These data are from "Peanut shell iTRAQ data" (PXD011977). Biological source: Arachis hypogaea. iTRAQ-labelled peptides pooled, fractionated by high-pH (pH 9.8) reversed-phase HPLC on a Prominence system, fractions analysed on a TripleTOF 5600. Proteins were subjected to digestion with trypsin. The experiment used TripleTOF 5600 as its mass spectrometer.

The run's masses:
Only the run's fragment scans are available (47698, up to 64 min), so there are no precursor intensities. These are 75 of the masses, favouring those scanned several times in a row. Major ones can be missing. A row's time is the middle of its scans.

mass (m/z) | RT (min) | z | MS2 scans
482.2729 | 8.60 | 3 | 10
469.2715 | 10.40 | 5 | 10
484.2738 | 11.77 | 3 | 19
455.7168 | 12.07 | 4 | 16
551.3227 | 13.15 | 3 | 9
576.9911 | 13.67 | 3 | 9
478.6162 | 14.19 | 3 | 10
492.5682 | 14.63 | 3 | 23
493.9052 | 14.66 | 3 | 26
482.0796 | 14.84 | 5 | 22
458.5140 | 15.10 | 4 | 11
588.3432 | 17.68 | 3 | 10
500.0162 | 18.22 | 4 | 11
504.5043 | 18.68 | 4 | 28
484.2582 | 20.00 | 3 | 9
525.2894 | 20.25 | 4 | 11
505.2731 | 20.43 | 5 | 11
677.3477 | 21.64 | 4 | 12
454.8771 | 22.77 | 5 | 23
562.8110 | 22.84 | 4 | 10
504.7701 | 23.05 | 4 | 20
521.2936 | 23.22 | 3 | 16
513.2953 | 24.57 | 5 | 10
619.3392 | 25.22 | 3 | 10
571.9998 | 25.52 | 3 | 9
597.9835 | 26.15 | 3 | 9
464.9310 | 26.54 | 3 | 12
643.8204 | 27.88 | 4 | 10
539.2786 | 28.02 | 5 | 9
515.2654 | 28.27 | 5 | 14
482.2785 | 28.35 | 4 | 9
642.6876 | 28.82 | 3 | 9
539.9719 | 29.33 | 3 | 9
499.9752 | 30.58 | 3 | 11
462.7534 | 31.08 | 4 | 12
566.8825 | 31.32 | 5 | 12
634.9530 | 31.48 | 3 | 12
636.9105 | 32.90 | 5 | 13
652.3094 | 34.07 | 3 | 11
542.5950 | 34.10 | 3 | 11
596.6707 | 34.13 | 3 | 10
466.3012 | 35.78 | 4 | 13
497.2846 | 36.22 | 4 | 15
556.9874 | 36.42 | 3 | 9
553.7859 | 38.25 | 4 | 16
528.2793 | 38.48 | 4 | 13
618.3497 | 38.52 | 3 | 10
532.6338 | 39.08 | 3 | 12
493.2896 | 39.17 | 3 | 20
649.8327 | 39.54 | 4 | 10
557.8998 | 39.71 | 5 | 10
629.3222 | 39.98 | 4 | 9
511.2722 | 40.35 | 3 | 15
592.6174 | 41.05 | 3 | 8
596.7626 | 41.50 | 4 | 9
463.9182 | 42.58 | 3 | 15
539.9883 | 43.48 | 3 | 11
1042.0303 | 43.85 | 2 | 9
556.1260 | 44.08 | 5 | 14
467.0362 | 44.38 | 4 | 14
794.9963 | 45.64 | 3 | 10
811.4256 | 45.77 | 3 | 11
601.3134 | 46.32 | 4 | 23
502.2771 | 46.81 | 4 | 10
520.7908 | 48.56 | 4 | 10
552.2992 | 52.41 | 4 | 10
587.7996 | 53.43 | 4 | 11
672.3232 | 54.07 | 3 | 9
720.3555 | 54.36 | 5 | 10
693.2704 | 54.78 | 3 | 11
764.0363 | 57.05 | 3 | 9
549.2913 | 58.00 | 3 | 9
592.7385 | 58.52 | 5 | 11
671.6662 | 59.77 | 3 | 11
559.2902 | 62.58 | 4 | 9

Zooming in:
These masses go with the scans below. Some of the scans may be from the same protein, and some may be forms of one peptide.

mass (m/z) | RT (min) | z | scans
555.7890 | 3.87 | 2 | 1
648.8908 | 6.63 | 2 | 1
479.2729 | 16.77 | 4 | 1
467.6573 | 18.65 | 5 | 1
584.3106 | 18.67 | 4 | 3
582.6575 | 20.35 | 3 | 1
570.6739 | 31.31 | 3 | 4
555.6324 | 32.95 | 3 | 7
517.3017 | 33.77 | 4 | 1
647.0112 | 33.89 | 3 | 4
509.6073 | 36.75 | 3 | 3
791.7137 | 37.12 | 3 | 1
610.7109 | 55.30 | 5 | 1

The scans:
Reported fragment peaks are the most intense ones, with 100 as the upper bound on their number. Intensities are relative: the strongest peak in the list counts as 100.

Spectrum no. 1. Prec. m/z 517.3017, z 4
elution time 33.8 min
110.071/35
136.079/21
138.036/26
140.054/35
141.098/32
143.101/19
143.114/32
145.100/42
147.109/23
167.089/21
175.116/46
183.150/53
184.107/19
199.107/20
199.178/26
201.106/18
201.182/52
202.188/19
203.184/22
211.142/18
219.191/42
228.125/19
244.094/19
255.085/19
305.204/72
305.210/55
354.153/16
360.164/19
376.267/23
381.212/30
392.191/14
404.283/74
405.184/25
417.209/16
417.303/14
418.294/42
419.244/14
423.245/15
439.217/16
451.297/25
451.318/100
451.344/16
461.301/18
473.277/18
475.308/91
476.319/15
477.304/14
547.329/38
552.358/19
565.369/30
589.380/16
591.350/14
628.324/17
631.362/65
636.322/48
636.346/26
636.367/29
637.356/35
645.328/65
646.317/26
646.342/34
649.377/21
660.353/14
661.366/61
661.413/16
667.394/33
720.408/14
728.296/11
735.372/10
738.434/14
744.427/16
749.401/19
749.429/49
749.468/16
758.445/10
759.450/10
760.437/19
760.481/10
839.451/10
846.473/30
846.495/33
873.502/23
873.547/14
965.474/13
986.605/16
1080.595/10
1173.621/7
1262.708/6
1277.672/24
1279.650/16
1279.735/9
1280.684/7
Shortlist:
1) (itraq8)-LENVLIVNEADTK(itraq8) | confident
Source protein: Xaa-Pro aminopeptidase P (Ahy_B05g079414, A0A444Z9S5)
Assignments: whole tag at 305.21 | b1+ at 418.29 | y1+ at 451.32 | b2+ at 547.33 | y2+ at 552.36 | y3-H2O+ at 649.38 | b3+ at 661.37 | y3+ at 667.39 | y4-H2O+ at 720.41 | y4+ at 738.43 | b4+ at 760.44 | b5+ at 873.55 | b6+ at 986.61 | y7+ at 1080.60

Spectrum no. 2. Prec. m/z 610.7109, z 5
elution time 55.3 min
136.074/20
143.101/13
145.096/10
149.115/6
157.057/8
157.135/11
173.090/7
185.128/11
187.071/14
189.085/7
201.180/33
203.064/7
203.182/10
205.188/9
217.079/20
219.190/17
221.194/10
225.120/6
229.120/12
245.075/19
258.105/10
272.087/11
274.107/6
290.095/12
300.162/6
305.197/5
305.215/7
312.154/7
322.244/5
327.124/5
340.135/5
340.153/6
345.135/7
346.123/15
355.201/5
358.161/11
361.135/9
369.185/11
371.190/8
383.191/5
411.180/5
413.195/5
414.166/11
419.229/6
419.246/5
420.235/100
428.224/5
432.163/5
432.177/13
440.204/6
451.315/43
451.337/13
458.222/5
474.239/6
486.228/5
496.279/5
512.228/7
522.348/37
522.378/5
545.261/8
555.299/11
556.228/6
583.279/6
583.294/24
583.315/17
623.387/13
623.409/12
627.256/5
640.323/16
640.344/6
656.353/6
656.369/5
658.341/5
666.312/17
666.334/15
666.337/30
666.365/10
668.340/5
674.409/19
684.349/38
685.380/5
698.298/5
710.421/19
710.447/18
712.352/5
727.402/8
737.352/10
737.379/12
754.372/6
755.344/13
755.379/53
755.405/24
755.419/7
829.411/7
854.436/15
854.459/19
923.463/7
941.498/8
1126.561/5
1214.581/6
Shortlist:
1) (itraq8)-DYTAVSSDAALLATDELDALSTAK(itraq8) | probable
Source protein: Xaa-Pro aminopeptidase P (Ahy_B05g079414, A0A444Z9S5)
Assignments: imm. Y at 136.07 | internal-DAA at 258.11 | internal-SSD-H2O at 272.09 | internal-SDA at 274.11 | internal-SSD at 290.10 | whole tag at 305.22 | internal-DEL-H2O at 340.15 | internal-SDAA at 345.14 | internal-TDE at 346.12 | internal-DEL at 358.16 | internal-SSDA at 361.14 | internal-DAAL at 371.19 | b1+ at 420.24 | y1+ at 451.32 | y7-H2O++ at 496.28 | y2+ at 522.35 | a2+ at 555.30 | b2+ at 583.29 | y3+ at 623.41 | a3+ at 656.35 | b3-H2O+ at 666.34 | b3+ at 684.35 | y4+ at 710.45 | b4-H2O+ at 737.38 | b4+ at 755.38 | b5+ at 854.46 | b6-H2O+ at 923.46 | b6+ at 941.50 | b9+ at 1214.58

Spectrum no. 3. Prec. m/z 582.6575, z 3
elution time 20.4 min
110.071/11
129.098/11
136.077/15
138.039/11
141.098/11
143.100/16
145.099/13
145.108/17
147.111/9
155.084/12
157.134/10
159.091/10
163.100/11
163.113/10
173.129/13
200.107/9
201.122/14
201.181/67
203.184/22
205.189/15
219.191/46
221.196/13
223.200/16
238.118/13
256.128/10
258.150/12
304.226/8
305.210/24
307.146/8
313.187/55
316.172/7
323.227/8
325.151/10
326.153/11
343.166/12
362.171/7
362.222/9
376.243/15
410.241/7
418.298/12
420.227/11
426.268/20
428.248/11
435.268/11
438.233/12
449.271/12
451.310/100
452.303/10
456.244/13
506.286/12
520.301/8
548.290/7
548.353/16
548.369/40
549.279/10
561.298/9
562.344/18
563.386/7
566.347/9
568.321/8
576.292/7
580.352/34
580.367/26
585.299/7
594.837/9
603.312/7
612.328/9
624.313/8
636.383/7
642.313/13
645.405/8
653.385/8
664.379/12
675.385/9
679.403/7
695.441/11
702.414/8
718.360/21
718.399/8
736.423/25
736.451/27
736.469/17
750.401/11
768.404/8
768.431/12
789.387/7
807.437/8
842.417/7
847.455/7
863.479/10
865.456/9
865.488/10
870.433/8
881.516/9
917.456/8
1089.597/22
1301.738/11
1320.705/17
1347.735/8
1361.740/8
Shortlist:
1) LAQLPGTSIEGVEK(itraq8) | confident
Source protein: transketolase (Ahy_B09g099515, A0A444XUY6)
Assignments: a2+ at 157.13 | internal-PGT-H2O at 238.12 | internal-PGT at 256.13 | whole tag at 305.21 | b3+ at 313.19 | internal-PGTS at 343.17 | internal-AQLP at 410.24 | b4+ at 426.27 | y1+ at 451.31 | internal-PGTSI at 456.24 | b5-NH3+ at 506.29 | b6-H2O+ at 562.34 | b6+ at 580.35 | y2+ at 580.37 | y9++ at 612.33 | b7-NH3+ at 664.38 | y3+ at 679.40 | y4+ at 736.45 | b8-H2O+ at 750.40 | b8+ at 768.43 | y5-H2O+ at 847.46 | b9-H2O+ at 863.48 | y5+ at 865.49 | b9+ at 881.52 | y10+ at 1320.71

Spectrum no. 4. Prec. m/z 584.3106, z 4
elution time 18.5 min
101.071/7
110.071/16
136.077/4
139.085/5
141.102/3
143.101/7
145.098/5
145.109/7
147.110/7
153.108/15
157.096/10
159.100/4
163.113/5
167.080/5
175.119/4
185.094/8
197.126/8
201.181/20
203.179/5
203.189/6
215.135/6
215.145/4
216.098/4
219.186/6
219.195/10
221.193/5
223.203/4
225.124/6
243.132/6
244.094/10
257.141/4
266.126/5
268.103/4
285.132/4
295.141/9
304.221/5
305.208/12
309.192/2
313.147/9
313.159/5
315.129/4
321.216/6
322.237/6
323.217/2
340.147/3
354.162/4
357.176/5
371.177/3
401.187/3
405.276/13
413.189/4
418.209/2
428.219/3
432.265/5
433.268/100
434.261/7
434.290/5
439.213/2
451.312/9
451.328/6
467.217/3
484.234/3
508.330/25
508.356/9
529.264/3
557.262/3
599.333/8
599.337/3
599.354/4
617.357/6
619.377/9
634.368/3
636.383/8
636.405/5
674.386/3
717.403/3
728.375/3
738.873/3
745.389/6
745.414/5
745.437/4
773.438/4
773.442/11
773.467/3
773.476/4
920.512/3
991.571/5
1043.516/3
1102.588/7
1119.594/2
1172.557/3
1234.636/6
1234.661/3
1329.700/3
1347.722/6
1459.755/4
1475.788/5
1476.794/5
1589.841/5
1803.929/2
Shortlist:
1) (itraq8)-QPSQLELDQAFHQGK(itraq8) | confident
Source protein: NAD(P)H dehydrogenase (quinone) (Ahy_B08g093021, A0A444Y536)
Assignments: imm. Q at 101.07 | imm. H at 110.07 | internal-PSQ-H2O at 295.14 | whole tag at 305.21 | internal-PSQ at 313.15 | internal-DQA at 315.13 | internal-LDQ at 357.18 | a1+ at 405.28 | internal-FHQ at 413.19 | b1+ at 433.27 | y1-NH3+ at 434.29 | y1+ at 451.31 | internal-QAFH at 484.23 | y2+ at 508.33 | b3-H2O+ at 599.34 | b3+ at 617.36 | y3-NH3+ at 619.38 | y3+ at 636.41 | y9++ at 674.39 | b4-NH3+ at 728.38 | y10++ at 738.87 | b4+ at 745.41 | y4+ at 773.47 | y5+ at 920.51 | y6+ at 991.57 | y7-NH3+ at 1102.59 | y7+ at 1119.59 | y8+ at 1234.64 | y9-H2O+ at 1329.70 | y9+ at 1347.72 | y10-NH3+ at 1459.76 | y10+ at 1476.79 | y11+ at 1589.84

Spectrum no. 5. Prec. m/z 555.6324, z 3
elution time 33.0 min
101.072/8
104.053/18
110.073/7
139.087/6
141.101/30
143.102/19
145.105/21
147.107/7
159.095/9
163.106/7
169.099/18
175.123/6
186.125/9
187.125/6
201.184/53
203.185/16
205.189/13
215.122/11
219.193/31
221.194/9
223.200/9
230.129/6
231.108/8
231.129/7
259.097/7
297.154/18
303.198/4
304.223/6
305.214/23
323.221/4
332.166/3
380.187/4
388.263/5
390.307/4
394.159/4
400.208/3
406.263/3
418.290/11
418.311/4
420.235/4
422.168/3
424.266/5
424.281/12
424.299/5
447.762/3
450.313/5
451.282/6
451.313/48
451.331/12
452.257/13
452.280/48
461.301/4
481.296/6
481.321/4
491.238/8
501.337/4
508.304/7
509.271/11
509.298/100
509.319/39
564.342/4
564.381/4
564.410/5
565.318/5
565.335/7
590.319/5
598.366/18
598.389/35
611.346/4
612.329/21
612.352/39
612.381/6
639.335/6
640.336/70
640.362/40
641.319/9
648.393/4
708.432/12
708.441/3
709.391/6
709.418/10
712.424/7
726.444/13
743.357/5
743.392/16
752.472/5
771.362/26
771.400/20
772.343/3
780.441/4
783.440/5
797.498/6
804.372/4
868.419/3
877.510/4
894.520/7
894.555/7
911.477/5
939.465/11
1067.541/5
Shortlist:
1) (itraq8)-FGMMPAQFK(itraq8) | confident
Source protein: NAD(P)H dehydrogenase (quinone) (Ahy_B08g093021, A0A444Y536)
Assignments: imm. Q at 101.07 | imm. M at 104.05 | internal-PAQ at 297.15 | whole tag at 305.21 | a1+ at 424.28 | y5++ at 447.76 | y1+ at 451.31 | b1+ at 452.28 | a2+ at 481.30 | b2+ at 509.30 | y2+ at 598.39 | a3+ at 612.35 | b3+ at 640.34 | y3-H2O+ at 708.43 | y3-NH3+ at 709.42 | y3+ at 726.44 | a4+ at 743.39 | b4+ at 771.40 | y4-NH3+ at 780.44 | y4+ at 797.50 | b5+ at 868.42 | y5-NH3+ at 877.51 | y5+ at 894.52 | a6+ at 911.48 | b6+ at 939.47 | b7+ at 1067.54

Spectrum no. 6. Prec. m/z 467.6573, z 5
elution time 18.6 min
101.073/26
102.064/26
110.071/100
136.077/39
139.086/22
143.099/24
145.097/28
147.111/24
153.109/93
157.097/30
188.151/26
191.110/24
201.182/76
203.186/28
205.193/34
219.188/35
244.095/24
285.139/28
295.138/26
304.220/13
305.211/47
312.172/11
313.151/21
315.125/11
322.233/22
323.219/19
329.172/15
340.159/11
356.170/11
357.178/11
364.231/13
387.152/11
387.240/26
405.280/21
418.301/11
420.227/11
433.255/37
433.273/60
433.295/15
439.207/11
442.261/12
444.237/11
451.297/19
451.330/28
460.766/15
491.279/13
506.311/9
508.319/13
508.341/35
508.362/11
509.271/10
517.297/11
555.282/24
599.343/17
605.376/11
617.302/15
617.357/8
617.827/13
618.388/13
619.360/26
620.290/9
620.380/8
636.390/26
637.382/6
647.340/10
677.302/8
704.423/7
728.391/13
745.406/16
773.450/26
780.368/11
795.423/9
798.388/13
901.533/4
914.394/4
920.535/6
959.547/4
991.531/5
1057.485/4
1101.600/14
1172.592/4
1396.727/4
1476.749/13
The same neutral mass as scan 4, in a different charge state and at about the same time. The peaks in common include scan 4's b1+, b3+, b4+, y2+, y3+ and y4+.
Shortlist:
1) (itraq8)-QPSQLELDQAFHQGK(itraq8) | confident
Source protein: NAD(P)H dehydrogenase (quinone) (Ahy_B08g093021, A0A444Y536)
Assignments: imm. Q at 101.07 | imm. H at 110.07 | internal-PSQ-H2O at 295.14 | whole tag at 305.21 | internal-PSQ at 313.15 | internal-DQA at 315.13 | internal-AFH at 356.17 | internal-LDQ at 357.18 | y4++ at 387.24 | a1+ at 405.28 | b1+ at 433.27 | y1+ at 451.33 | y5++ at 460.77 | y2+ at 508.34 | internal-PSQLE at 555.28 | b3-H2O+ at 599.34 | b3+ at 617.36 | y8++ at 617.83 | y3-H2O+ at 618.39 | y3-NH3+ at 619.36 | y3+ at 636.39 | b4-NH3+ at 728.39 | b4+ at 745.41 | y4+ at 773.45 | y11++ at 795.42 | y5+ at 920.54 | y6+ at 991.53 | b10-H2O+ at 1396.73 | y10+ at 1476.75

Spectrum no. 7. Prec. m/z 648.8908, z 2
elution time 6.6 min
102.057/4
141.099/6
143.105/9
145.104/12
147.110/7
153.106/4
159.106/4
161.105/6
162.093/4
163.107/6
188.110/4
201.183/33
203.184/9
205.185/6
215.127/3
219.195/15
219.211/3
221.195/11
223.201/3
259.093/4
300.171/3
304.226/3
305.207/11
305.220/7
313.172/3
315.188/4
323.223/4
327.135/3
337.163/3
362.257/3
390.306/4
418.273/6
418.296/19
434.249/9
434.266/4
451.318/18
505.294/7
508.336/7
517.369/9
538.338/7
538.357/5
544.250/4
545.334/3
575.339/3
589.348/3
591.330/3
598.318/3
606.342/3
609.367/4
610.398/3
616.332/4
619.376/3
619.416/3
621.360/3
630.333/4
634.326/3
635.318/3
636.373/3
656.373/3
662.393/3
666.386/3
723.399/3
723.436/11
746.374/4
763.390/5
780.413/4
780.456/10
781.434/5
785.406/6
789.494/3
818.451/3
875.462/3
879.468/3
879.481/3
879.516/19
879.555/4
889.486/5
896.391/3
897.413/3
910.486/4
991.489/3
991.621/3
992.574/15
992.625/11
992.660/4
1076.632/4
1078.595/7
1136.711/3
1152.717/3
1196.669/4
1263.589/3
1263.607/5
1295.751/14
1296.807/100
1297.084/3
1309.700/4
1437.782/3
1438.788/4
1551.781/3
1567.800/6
Shortlist:
1) (itraq8)-IVGSQGK(itraq8) | probable
Source protein: transketolase (Ahy_B09g099515, A0A444XUY6)
Assignments: a1+ at 390.31 | b1+ at 418.30 | y1+ at 451.32 | y2+ at 508.34 | b2+ at 517.37 | y3-NH3+ at 619.38 | y4+ at 723.44 | y5+ at 780.46 | b5+ at 789.49 | y6+ at 879.52 | precursor+ at 1296.81

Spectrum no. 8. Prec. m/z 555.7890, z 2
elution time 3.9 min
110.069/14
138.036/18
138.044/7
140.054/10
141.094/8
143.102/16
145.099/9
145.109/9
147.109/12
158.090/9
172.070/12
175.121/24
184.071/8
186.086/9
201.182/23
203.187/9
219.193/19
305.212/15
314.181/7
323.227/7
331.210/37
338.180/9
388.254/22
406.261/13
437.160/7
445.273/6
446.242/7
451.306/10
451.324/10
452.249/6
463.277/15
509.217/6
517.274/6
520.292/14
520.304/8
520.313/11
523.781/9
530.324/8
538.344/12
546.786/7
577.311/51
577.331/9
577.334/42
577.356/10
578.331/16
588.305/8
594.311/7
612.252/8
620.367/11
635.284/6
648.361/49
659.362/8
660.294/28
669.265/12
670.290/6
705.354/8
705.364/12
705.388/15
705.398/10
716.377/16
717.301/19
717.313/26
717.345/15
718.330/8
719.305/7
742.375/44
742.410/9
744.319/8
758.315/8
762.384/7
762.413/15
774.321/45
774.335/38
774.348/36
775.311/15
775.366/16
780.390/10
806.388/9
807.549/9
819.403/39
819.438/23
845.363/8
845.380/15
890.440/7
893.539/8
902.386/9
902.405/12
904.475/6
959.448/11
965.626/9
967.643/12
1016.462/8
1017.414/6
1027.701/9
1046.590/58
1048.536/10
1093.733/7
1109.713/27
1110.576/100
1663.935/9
Shortlist:
1) (itraq8)-M(ox)AAAN(deam)GVR | probable
Source protein: phosphoglucomutase (alpha-D-glucose-1,6-bisphosphate-dependent) (Ahy_A05g022320, A0A444Z2W0)
Assignments: y1-NH3+ at 158.09 | y1+ at 175.12 | whole tag at 305.21 | y3-NH3+ at 314.18 | y3+ at 331.21 | y4+ at 446.24 | b1+ at 452.25 | y5+ at 517.27 | b3-CH4SO+ at 530.32 | precursor-H2O++ at 546.79 | y6+ at 588.31 | b3+ at 594.31 | y7+ at 659.36 | b5-H2O+ at 762.38 | b5+ at 780.39 | b6-H2O+ at 819.40

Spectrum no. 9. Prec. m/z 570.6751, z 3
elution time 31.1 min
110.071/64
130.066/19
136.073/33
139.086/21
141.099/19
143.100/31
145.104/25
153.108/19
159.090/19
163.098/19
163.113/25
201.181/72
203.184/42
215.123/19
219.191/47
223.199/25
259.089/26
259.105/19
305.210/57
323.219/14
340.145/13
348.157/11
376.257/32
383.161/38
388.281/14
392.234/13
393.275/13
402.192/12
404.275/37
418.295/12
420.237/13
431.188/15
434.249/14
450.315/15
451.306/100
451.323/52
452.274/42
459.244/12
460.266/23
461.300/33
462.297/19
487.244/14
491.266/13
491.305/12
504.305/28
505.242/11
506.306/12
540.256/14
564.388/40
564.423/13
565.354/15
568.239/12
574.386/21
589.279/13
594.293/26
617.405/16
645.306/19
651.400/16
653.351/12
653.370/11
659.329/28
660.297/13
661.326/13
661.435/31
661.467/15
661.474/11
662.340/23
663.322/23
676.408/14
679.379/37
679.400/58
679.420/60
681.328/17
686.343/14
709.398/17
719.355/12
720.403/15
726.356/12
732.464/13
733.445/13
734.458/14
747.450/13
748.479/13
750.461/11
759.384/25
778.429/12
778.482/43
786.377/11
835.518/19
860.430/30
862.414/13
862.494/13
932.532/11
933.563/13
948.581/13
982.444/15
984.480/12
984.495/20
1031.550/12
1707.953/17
Shortlist:
1) (itraq8)-FLNVPSSPLK(itraq8) | probable
Source protein: Saccharopine dehydrogenase NADP binding domain-containing protein (Ahy_A04g017594, A0A445DBJ9)
Assignments: whole tag at 305.21 | y1+ at 451.32 | b1+ at 452.27 | y2+ at 564.39 | b2+ at 565.35 | a3+ at 651.40 | y3+ at 661.47 | b3+ at 679.40 | y4+ at 748.48 | b4+ at 778.48 | y5+ at 835.52 | y6+ at 932.53 | b7-H2O+ at 1031.55

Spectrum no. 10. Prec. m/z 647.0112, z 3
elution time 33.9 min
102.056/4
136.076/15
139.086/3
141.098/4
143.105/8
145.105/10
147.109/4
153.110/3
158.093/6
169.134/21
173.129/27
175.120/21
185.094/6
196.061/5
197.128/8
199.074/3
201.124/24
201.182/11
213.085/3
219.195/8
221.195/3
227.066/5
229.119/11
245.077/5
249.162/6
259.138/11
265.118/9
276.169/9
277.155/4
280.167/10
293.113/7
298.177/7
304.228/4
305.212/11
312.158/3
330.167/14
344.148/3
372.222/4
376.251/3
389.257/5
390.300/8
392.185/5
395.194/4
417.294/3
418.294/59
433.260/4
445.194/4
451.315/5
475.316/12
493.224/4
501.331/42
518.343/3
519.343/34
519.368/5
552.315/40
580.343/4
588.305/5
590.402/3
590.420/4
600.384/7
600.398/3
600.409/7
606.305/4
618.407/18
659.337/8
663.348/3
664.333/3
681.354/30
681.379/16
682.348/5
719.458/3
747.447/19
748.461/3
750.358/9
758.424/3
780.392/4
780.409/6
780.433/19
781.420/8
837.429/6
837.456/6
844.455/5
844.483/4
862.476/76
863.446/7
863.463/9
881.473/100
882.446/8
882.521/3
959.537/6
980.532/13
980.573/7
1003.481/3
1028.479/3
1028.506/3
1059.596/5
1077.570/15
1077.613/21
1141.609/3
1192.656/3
Shortlist:
1) (itraq8)-LTVEDPVTVEYITR | confident
Source protein: Proteasome subunit alpha type (Ahy_A01g003955, A0A445EUM0)
Assignments: imm. E at 102.06 | imm. Y at 136.08 | y1-NH3+ at 158.09 | internal-PV-CO at 169.13 | internal-TV-CO at 173.13 | y1+ at 175.12 | internal-DP-CO at 185.09 | internal-PV at 197.13 | internal-TV at 201.12 | internal-DP at 213.09 | internal-ED-H2O at 227.07 | internal-VE at 229.12 | internal-ED at 245.08 | internal-YI-CO at 249.16 | y2-NH3+ at 259.14 | internal-EY-CO at 265.12 | y2+ at 276.17 | internal-YI at 277.16 | internal-PVT-H2O at 280.17 | internal-EY at 293.11 | internal-PVT at 298.18 | whole tag at 305.21 | internal-DPV at 312.16 | internal-TVE at 330.17 | internal-VED at 344.15 | y3-NH3+ at 372.22 | y3+ at 389.26 | a1+ at 390.30 | internal-VEY at 392.19 | b1+ at 418.29 | internal-TVED at 445.19 | internal-TVEY at 493.22 | b2-H2O+ at 501.33 | b2+ at 519.34 | y4+ at 552.32 | y10-NH3++ at 588.31 | a3+ at 590.42 | b3-H2O+ at 600.40 | b3+ at 618.41 | y5-H2O+ at 663.35 | y5-NH3+ at 664.33 | y5+ at 681.35 | y5+ isotope at 682.35 | a4+ at 719.46 | b4+ at 747.45 | b4+ isotope at 748.46 | y6+ at 780.43 | b5-H2O+ at 844.48 | b5+ at 862.48 | y7-H2O+ at 863.46 | y7+ at 881.47 | b6+ at 959.54 | y8+ at 980.53 | y9-H2O+ at 1059.60 | y9+ at 1077.61 | b8-H2O+ at 1141.61 | y10+ at 1192.66

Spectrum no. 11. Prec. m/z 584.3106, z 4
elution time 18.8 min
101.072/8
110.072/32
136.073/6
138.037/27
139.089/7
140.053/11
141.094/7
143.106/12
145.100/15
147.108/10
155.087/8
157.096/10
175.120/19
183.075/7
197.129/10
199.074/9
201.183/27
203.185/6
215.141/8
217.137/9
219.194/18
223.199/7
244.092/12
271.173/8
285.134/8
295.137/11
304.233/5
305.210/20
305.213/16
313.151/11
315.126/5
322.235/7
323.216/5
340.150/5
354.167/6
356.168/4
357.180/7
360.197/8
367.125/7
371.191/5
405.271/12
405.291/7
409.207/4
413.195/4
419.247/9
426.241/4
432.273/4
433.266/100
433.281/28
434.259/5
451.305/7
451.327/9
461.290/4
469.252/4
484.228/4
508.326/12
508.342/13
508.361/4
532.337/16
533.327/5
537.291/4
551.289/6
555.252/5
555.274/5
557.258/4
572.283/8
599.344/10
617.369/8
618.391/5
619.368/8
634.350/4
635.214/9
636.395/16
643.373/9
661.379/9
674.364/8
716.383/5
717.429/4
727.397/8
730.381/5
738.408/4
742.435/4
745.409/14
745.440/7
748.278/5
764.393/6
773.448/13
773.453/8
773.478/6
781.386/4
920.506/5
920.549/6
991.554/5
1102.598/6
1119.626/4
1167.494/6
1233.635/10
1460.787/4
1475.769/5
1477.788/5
Same precursor as scan 4 and at about the same time. The peaks in common include scan 4's b1+, b3+, b4+, y2+, y3+, y4+, y5+ and y6+.
Shortlist:
1) (itraq8)-QPSQLELDQAFHQGK(itraq8) | confident
Source protein: NAD(P)H dehydrogenase (quinone) (Ahy_B08g093021, A0A444Y536)
Assignments: imm. Q at 101.07 | imm. H at 110.07 | internal-PSQ-H2O at 295.14 | whole tag at 305.21 | internal-PSQ at 313.15 | internal-DQA at 315.13 | internal-AFH at 356.17 | internal-LDQ at 357.18 | internal-QLE at 371.19 | a1+ at 405.27 | internal-FHQ at 413.20 | b1+ at 433.27 | y1+ at 451.33 | internal-QAFH at 484.23 | y2+ at 508.34 | internal-PSQLE at 555.27 | b3-H2O+ at 599.34 | b3+ at 617.37 | y3-H2O+ at 618.39 | y3-NH3+ at 619.37 | y3+ at 636.40 | y9++ at 674.36 | b4-H2O+ at 727.40 | y10-NH3++ at 730.38 | b4+ at 745.41 | y4+ at 773.45 | y5+ at 920.51 | y6+ at 991.55 | y7-NH3+ at 1102.60 | y7+ at 1119.63

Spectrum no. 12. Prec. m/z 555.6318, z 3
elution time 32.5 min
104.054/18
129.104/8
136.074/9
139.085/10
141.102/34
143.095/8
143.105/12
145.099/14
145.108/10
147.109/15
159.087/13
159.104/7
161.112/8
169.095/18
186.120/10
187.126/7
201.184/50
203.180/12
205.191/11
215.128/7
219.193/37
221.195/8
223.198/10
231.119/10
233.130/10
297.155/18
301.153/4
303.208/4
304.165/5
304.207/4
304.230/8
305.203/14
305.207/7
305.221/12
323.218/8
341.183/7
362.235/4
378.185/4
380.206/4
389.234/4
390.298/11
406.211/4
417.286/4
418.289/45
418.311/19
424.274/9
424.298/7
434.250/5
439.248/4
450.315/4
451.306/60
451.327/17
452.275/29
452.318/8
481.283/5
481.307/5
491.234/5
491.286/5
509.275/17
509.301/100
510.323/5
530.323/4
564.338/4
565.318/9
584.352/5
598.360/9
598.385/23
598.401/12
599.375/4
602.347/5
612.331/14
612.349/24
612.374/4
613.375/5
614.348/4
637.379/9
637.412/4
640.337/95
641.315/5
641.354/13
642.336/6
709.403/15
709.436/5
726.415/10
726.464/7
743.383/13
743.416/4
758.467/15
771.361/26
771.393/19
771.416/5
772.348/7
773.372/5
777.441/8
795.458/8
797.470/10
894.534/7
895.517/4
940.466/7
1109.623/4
Same precursor as scan 5 and at about the same time. Shared peaks include scan 5's b1+, b2+, b3+, b4+, y2+ and y5+.
Shortlist:
1) (itraq8)-FGMMPAQFK(itraq8) | probable
Source protein: NAD(P)H dehydrogenase (quinone) (Ahy_B08g093021, A0A444Y536)
Assignments: imm. M at 104.05 | internal-PAQ at 297.16 | whole tag at 305.21 | a1+ at 424.30 | y5-NH3++ at 439.25 | y1+ at 451.33 | b1+ at 452.28 | a2+ at 481.31 | b2-H2O+ at 491.29 | b2+ at 509.30 | y2+ at 598.39 | a3+ at 612.35 | b3+ at 640.34 | y3-NH3+ at 709.40 | y3+ at 726.46 | a4+ at 743.38 | b4+ at 771.39 | y4+ at 797.47 | y5+ at 894.53

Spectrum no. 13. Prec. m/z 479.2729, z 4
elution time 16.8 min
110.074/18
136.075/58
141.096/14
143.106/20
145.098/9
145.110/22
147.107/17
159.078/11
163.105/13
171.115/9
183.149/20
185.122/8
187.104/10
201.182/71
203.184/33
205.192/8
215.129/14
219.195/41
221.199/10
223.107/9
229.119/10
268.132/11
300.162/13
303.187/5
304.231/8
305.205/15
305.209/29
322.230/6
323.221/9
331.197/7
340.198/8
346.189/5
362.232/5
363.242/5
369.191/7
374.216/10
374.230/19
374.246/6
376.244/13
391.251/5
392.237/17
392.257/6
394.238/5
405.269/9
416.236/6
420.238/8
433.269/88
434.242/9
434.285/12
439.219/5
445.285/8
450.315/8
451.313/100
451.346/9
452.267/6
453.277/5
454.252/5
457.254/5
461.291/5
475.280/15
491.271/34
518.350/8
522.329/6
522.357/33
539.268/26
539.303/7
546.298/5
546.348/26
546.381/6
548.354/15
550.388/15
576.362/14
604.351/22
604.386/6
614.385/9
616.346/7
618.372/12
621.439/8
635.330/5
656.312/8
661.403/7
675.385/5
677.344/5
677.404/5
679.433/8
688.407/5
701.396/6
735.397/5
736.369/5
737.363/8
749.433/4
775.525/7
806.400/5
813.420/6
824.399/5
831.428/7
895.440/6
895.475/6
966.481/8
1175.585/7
Shortlist:
1) (itraq8)-SM(ox)PTSAALDVVAK(itraq8) | confident
Source protein: phosphoglucomutase (alpha-D-glucose-1,6-bisphosphate-dependent) (Ahy_A05g022320, A0A444Z2W0)
Assignments: whole tag at 305.21 | b1+ at 392.24 | y1-NH3+ at 434.29 | y1+ at 451.31 | b2-CH4SO+ at 475.28 | y2+ at 522.36 | b2+ at 539.27 | y3-NH3+ at 604.39 | y3+ at 621.44 | y11++ at 688.41 | b4+ at 737.36 | b5-H2O+ at 806.40 | b5+ at 824.40 | b6+ at 895.44 | b7+ at 966.48

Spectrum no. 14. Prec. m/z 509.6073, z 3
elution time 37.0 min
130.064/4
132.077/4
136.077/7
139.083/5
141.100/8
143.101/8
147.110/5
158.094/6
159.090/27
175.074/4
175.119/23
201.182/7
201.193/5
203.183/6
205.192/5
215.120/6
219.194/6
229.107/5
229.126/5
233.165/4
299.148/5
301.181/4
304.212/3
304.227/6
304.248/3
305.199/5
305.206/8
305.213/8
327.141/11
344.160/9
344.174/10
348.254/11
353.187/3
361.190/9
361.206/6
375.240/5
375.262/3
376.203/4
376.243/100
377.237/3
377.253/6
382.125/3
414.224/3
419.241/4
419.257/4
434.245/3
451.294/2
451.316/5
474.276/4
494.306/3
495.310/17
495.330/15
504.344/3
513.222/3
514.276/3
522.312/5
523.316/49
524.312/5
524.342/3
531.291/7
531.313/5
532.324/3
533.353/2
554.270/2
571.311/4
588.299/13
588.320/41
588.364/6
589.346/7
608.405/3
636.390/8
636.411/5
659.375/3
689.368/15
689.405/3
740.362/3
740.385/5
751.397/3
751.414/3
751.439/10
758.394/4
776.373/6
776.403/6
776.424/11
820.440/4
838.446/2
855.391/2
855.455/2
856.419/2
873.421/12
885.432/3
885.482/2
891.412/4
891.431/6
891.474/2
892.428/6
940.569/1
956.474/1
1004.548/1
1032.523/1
Shortlist:
1) (itraq8)-AFLDSTGGLWR | confident
Source protein: NAD(P)H dehydrogenase (quinone) (Ahy_B08g093021, A0A444Y536)
Assignments: y1-NH3+ at 158.09 | imm. W at 159.09 | y1+ at 175.12 | y3-NH3++ at 229.13 | whole tag at 305.21 | y2-NH3+ at 344.17 | a1+ at 348.25 | y2+ at 361.21 | b1+ at 376.24 | b1+ isotope at 377.25 | y3+ at 474.28 | a2+ at 495.33 | y4-NH3+ at 514.28 | b2+ at 523.32 | b2+ isotope at 524.31 | y4+ at 531.31 | y4+ isotope at 532.32 | y5-NH3+ at 571.31 | y5+ at 588.32 | a3+ at 608.41 | b3+ at 636.41 | y6+ at 689.37 | b4+ at 751.44 | y7-H2O+ at 758.39 | y7+ at 776.40 | b5-H2O+ at 820.44 | b5+ at 838.45 | y8-H2O+ at 873.42 | y8+ at 891.43 | y8+ isotope at 892.43 | y9+ at 1004.55

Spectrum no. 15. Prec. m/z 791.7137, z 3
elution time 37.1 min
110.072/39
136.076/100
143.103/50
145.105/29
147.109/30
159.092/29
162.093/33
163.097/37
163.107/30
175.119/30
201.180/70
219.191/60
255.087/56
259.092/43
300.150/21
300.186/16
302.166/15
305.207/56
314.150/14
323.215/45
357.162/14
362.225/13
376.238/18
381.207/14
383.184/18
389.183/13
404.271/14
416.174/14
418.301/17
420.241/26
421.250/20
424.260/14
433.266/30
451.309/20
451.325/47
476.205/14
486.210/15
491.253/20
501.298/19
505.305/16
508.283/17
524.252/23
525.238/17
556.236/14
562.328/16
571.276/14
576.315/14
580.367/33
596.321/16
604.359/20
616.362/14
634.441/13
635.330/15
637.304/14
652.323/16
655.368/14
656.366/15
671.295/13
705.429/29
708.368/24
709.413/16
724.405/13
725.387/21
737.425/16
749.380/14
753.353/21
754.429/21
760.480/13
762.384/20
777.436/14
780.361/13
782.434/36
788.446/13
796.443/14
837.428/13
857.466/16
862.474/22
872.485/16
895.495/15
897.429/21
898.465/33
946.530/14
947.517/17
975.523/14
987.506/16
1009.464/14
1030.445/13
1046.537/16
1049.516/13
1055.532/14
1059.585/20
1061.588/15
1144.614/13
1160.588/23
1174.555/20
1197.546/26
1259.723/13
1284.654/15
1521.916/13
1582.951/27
Shortlist:
1) (itraq8)-QYWDYNVLDYEEK(itraq8) | confident
Source protein: non-specific serine/threonine protein kinase (Ahy_B09g096839, A0A444XMR3)
Assignments: imm. Y at 136.08 | imm. W at 159.09 | b1+ at 433.27 | y1+ at 451.33 | y2+ at 580.37 | b2+ at 596.32 | y3+ at 709.41 | a3+ at 754.43 | b3+ at 782.43 | y4+ at 872.49 | b4+ at 897.43 | y5+ at 987.51 | b6+ at 1174.56

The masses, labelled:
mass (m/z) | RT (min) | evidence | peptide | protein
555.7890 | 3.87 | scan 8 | (itraq8)-M(ox)AAAN(deam)GVR | phosphoglucomutase (alpha-D-glucose-1,6-bisphosphate-dependent) (A0A444Z2W0)
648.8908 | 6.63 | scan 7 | (itraq8)-IVGSQGK(itraq8) | transketolase (A0A444XUY6)
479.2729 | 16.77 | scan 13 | (itraq8)-SM(ox)PTSAALDVVAK(itraq8) | phosphoglucomutase (alpha-D-glucose-1,6-bisphosphate-dependent) (A0A444Z2W0)
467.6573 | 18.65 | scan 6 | (itraq8)-QPSQLELDQAFHQGK(itraq8) | NAD(P)H dehydrogenase (quinone) (A0A444Y536)
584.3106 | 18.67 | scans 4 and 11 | (itraq8)-QPSQLELDQAFHQGK(itraq8) | NAD(P)H dehydrogenase (quinone) (A0A444Y536)
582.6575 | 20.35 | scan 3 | LAQLPGTSIEGVEK(itraq8) | transketolase (A0A444XUY6)
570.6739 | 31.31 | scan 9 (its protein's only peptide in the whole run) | (itraq8)-FLNVPSSPLK(itraq8) | Saccharopine dehydrogenase NADP binding domain-containing protein (A0A445DBJ9) (rests on one peptide)
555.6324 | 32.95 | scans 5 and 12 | (itraq8)-FGMMPAQFK(itraq8) | NAD(P)H dehydrogenase (quinone) (A0A444Y536)
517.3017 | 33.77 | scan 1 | (itraq8)-LENVLIVNEADTK(itraq8) | Xaa-Pro aminopeptidase P (A0A444Z9S5)
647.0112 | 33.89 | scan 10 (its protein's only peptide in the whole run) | (itraq8)-LTVEDPVTVEYITR | Proteasome subunit alpha type (A0A445EUM0) (rests on one peptide)
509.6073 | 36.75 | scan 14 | (itraq8)-AFLDSTGGLWR | NAD(P)H dehydrogenase (quinone) (A0A444Y536)
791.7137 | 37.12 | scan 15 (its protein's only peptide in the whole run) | (itraq8)-QYWDYNVLDYEEK(itraq8) | non-specific serine/threonine protein kinase (A0A444XMR3) (rests on one peptide)
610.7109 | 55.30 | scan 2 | (itraq8)-DYTAVSSDAALLATDELDALSTAK(itraq8) | Xaa-Pro aminopeptidase P (A0A444Z9S5)

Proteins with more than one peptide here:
- Scans 1 and 2: 2 peptides of Xaa-Pro aminopeptidase P (Ahy_B05g079414, A0A444Z9S5). These scans cover residues 249-272 and 598-610 of its 679 residues.
- Scans 3 and 7: 2 peptides of transketolase (Ahy_B09g099515, A0A444XUY6). These scans cover residues 621-634 and 720-726 of its 761 residues.
- Scans 4, 5, 6, 11, 12 and 14: 3 peptides of NAD(P)H dehydrogenase (quinone) (Ahy_B08g093021, A0A444Y536). These scans cover residues 83-102 and 177-191 of its 206 residues.
- Scans 8 and 13: 2 peptides of phosphoglucomutase (alpha-D-glucose-1,6-bisphosphate-dependent) (Ahy_A05g022320, A0A444Z2W0). These scans cover residues 78-85 and 345-357 of its 582 residues.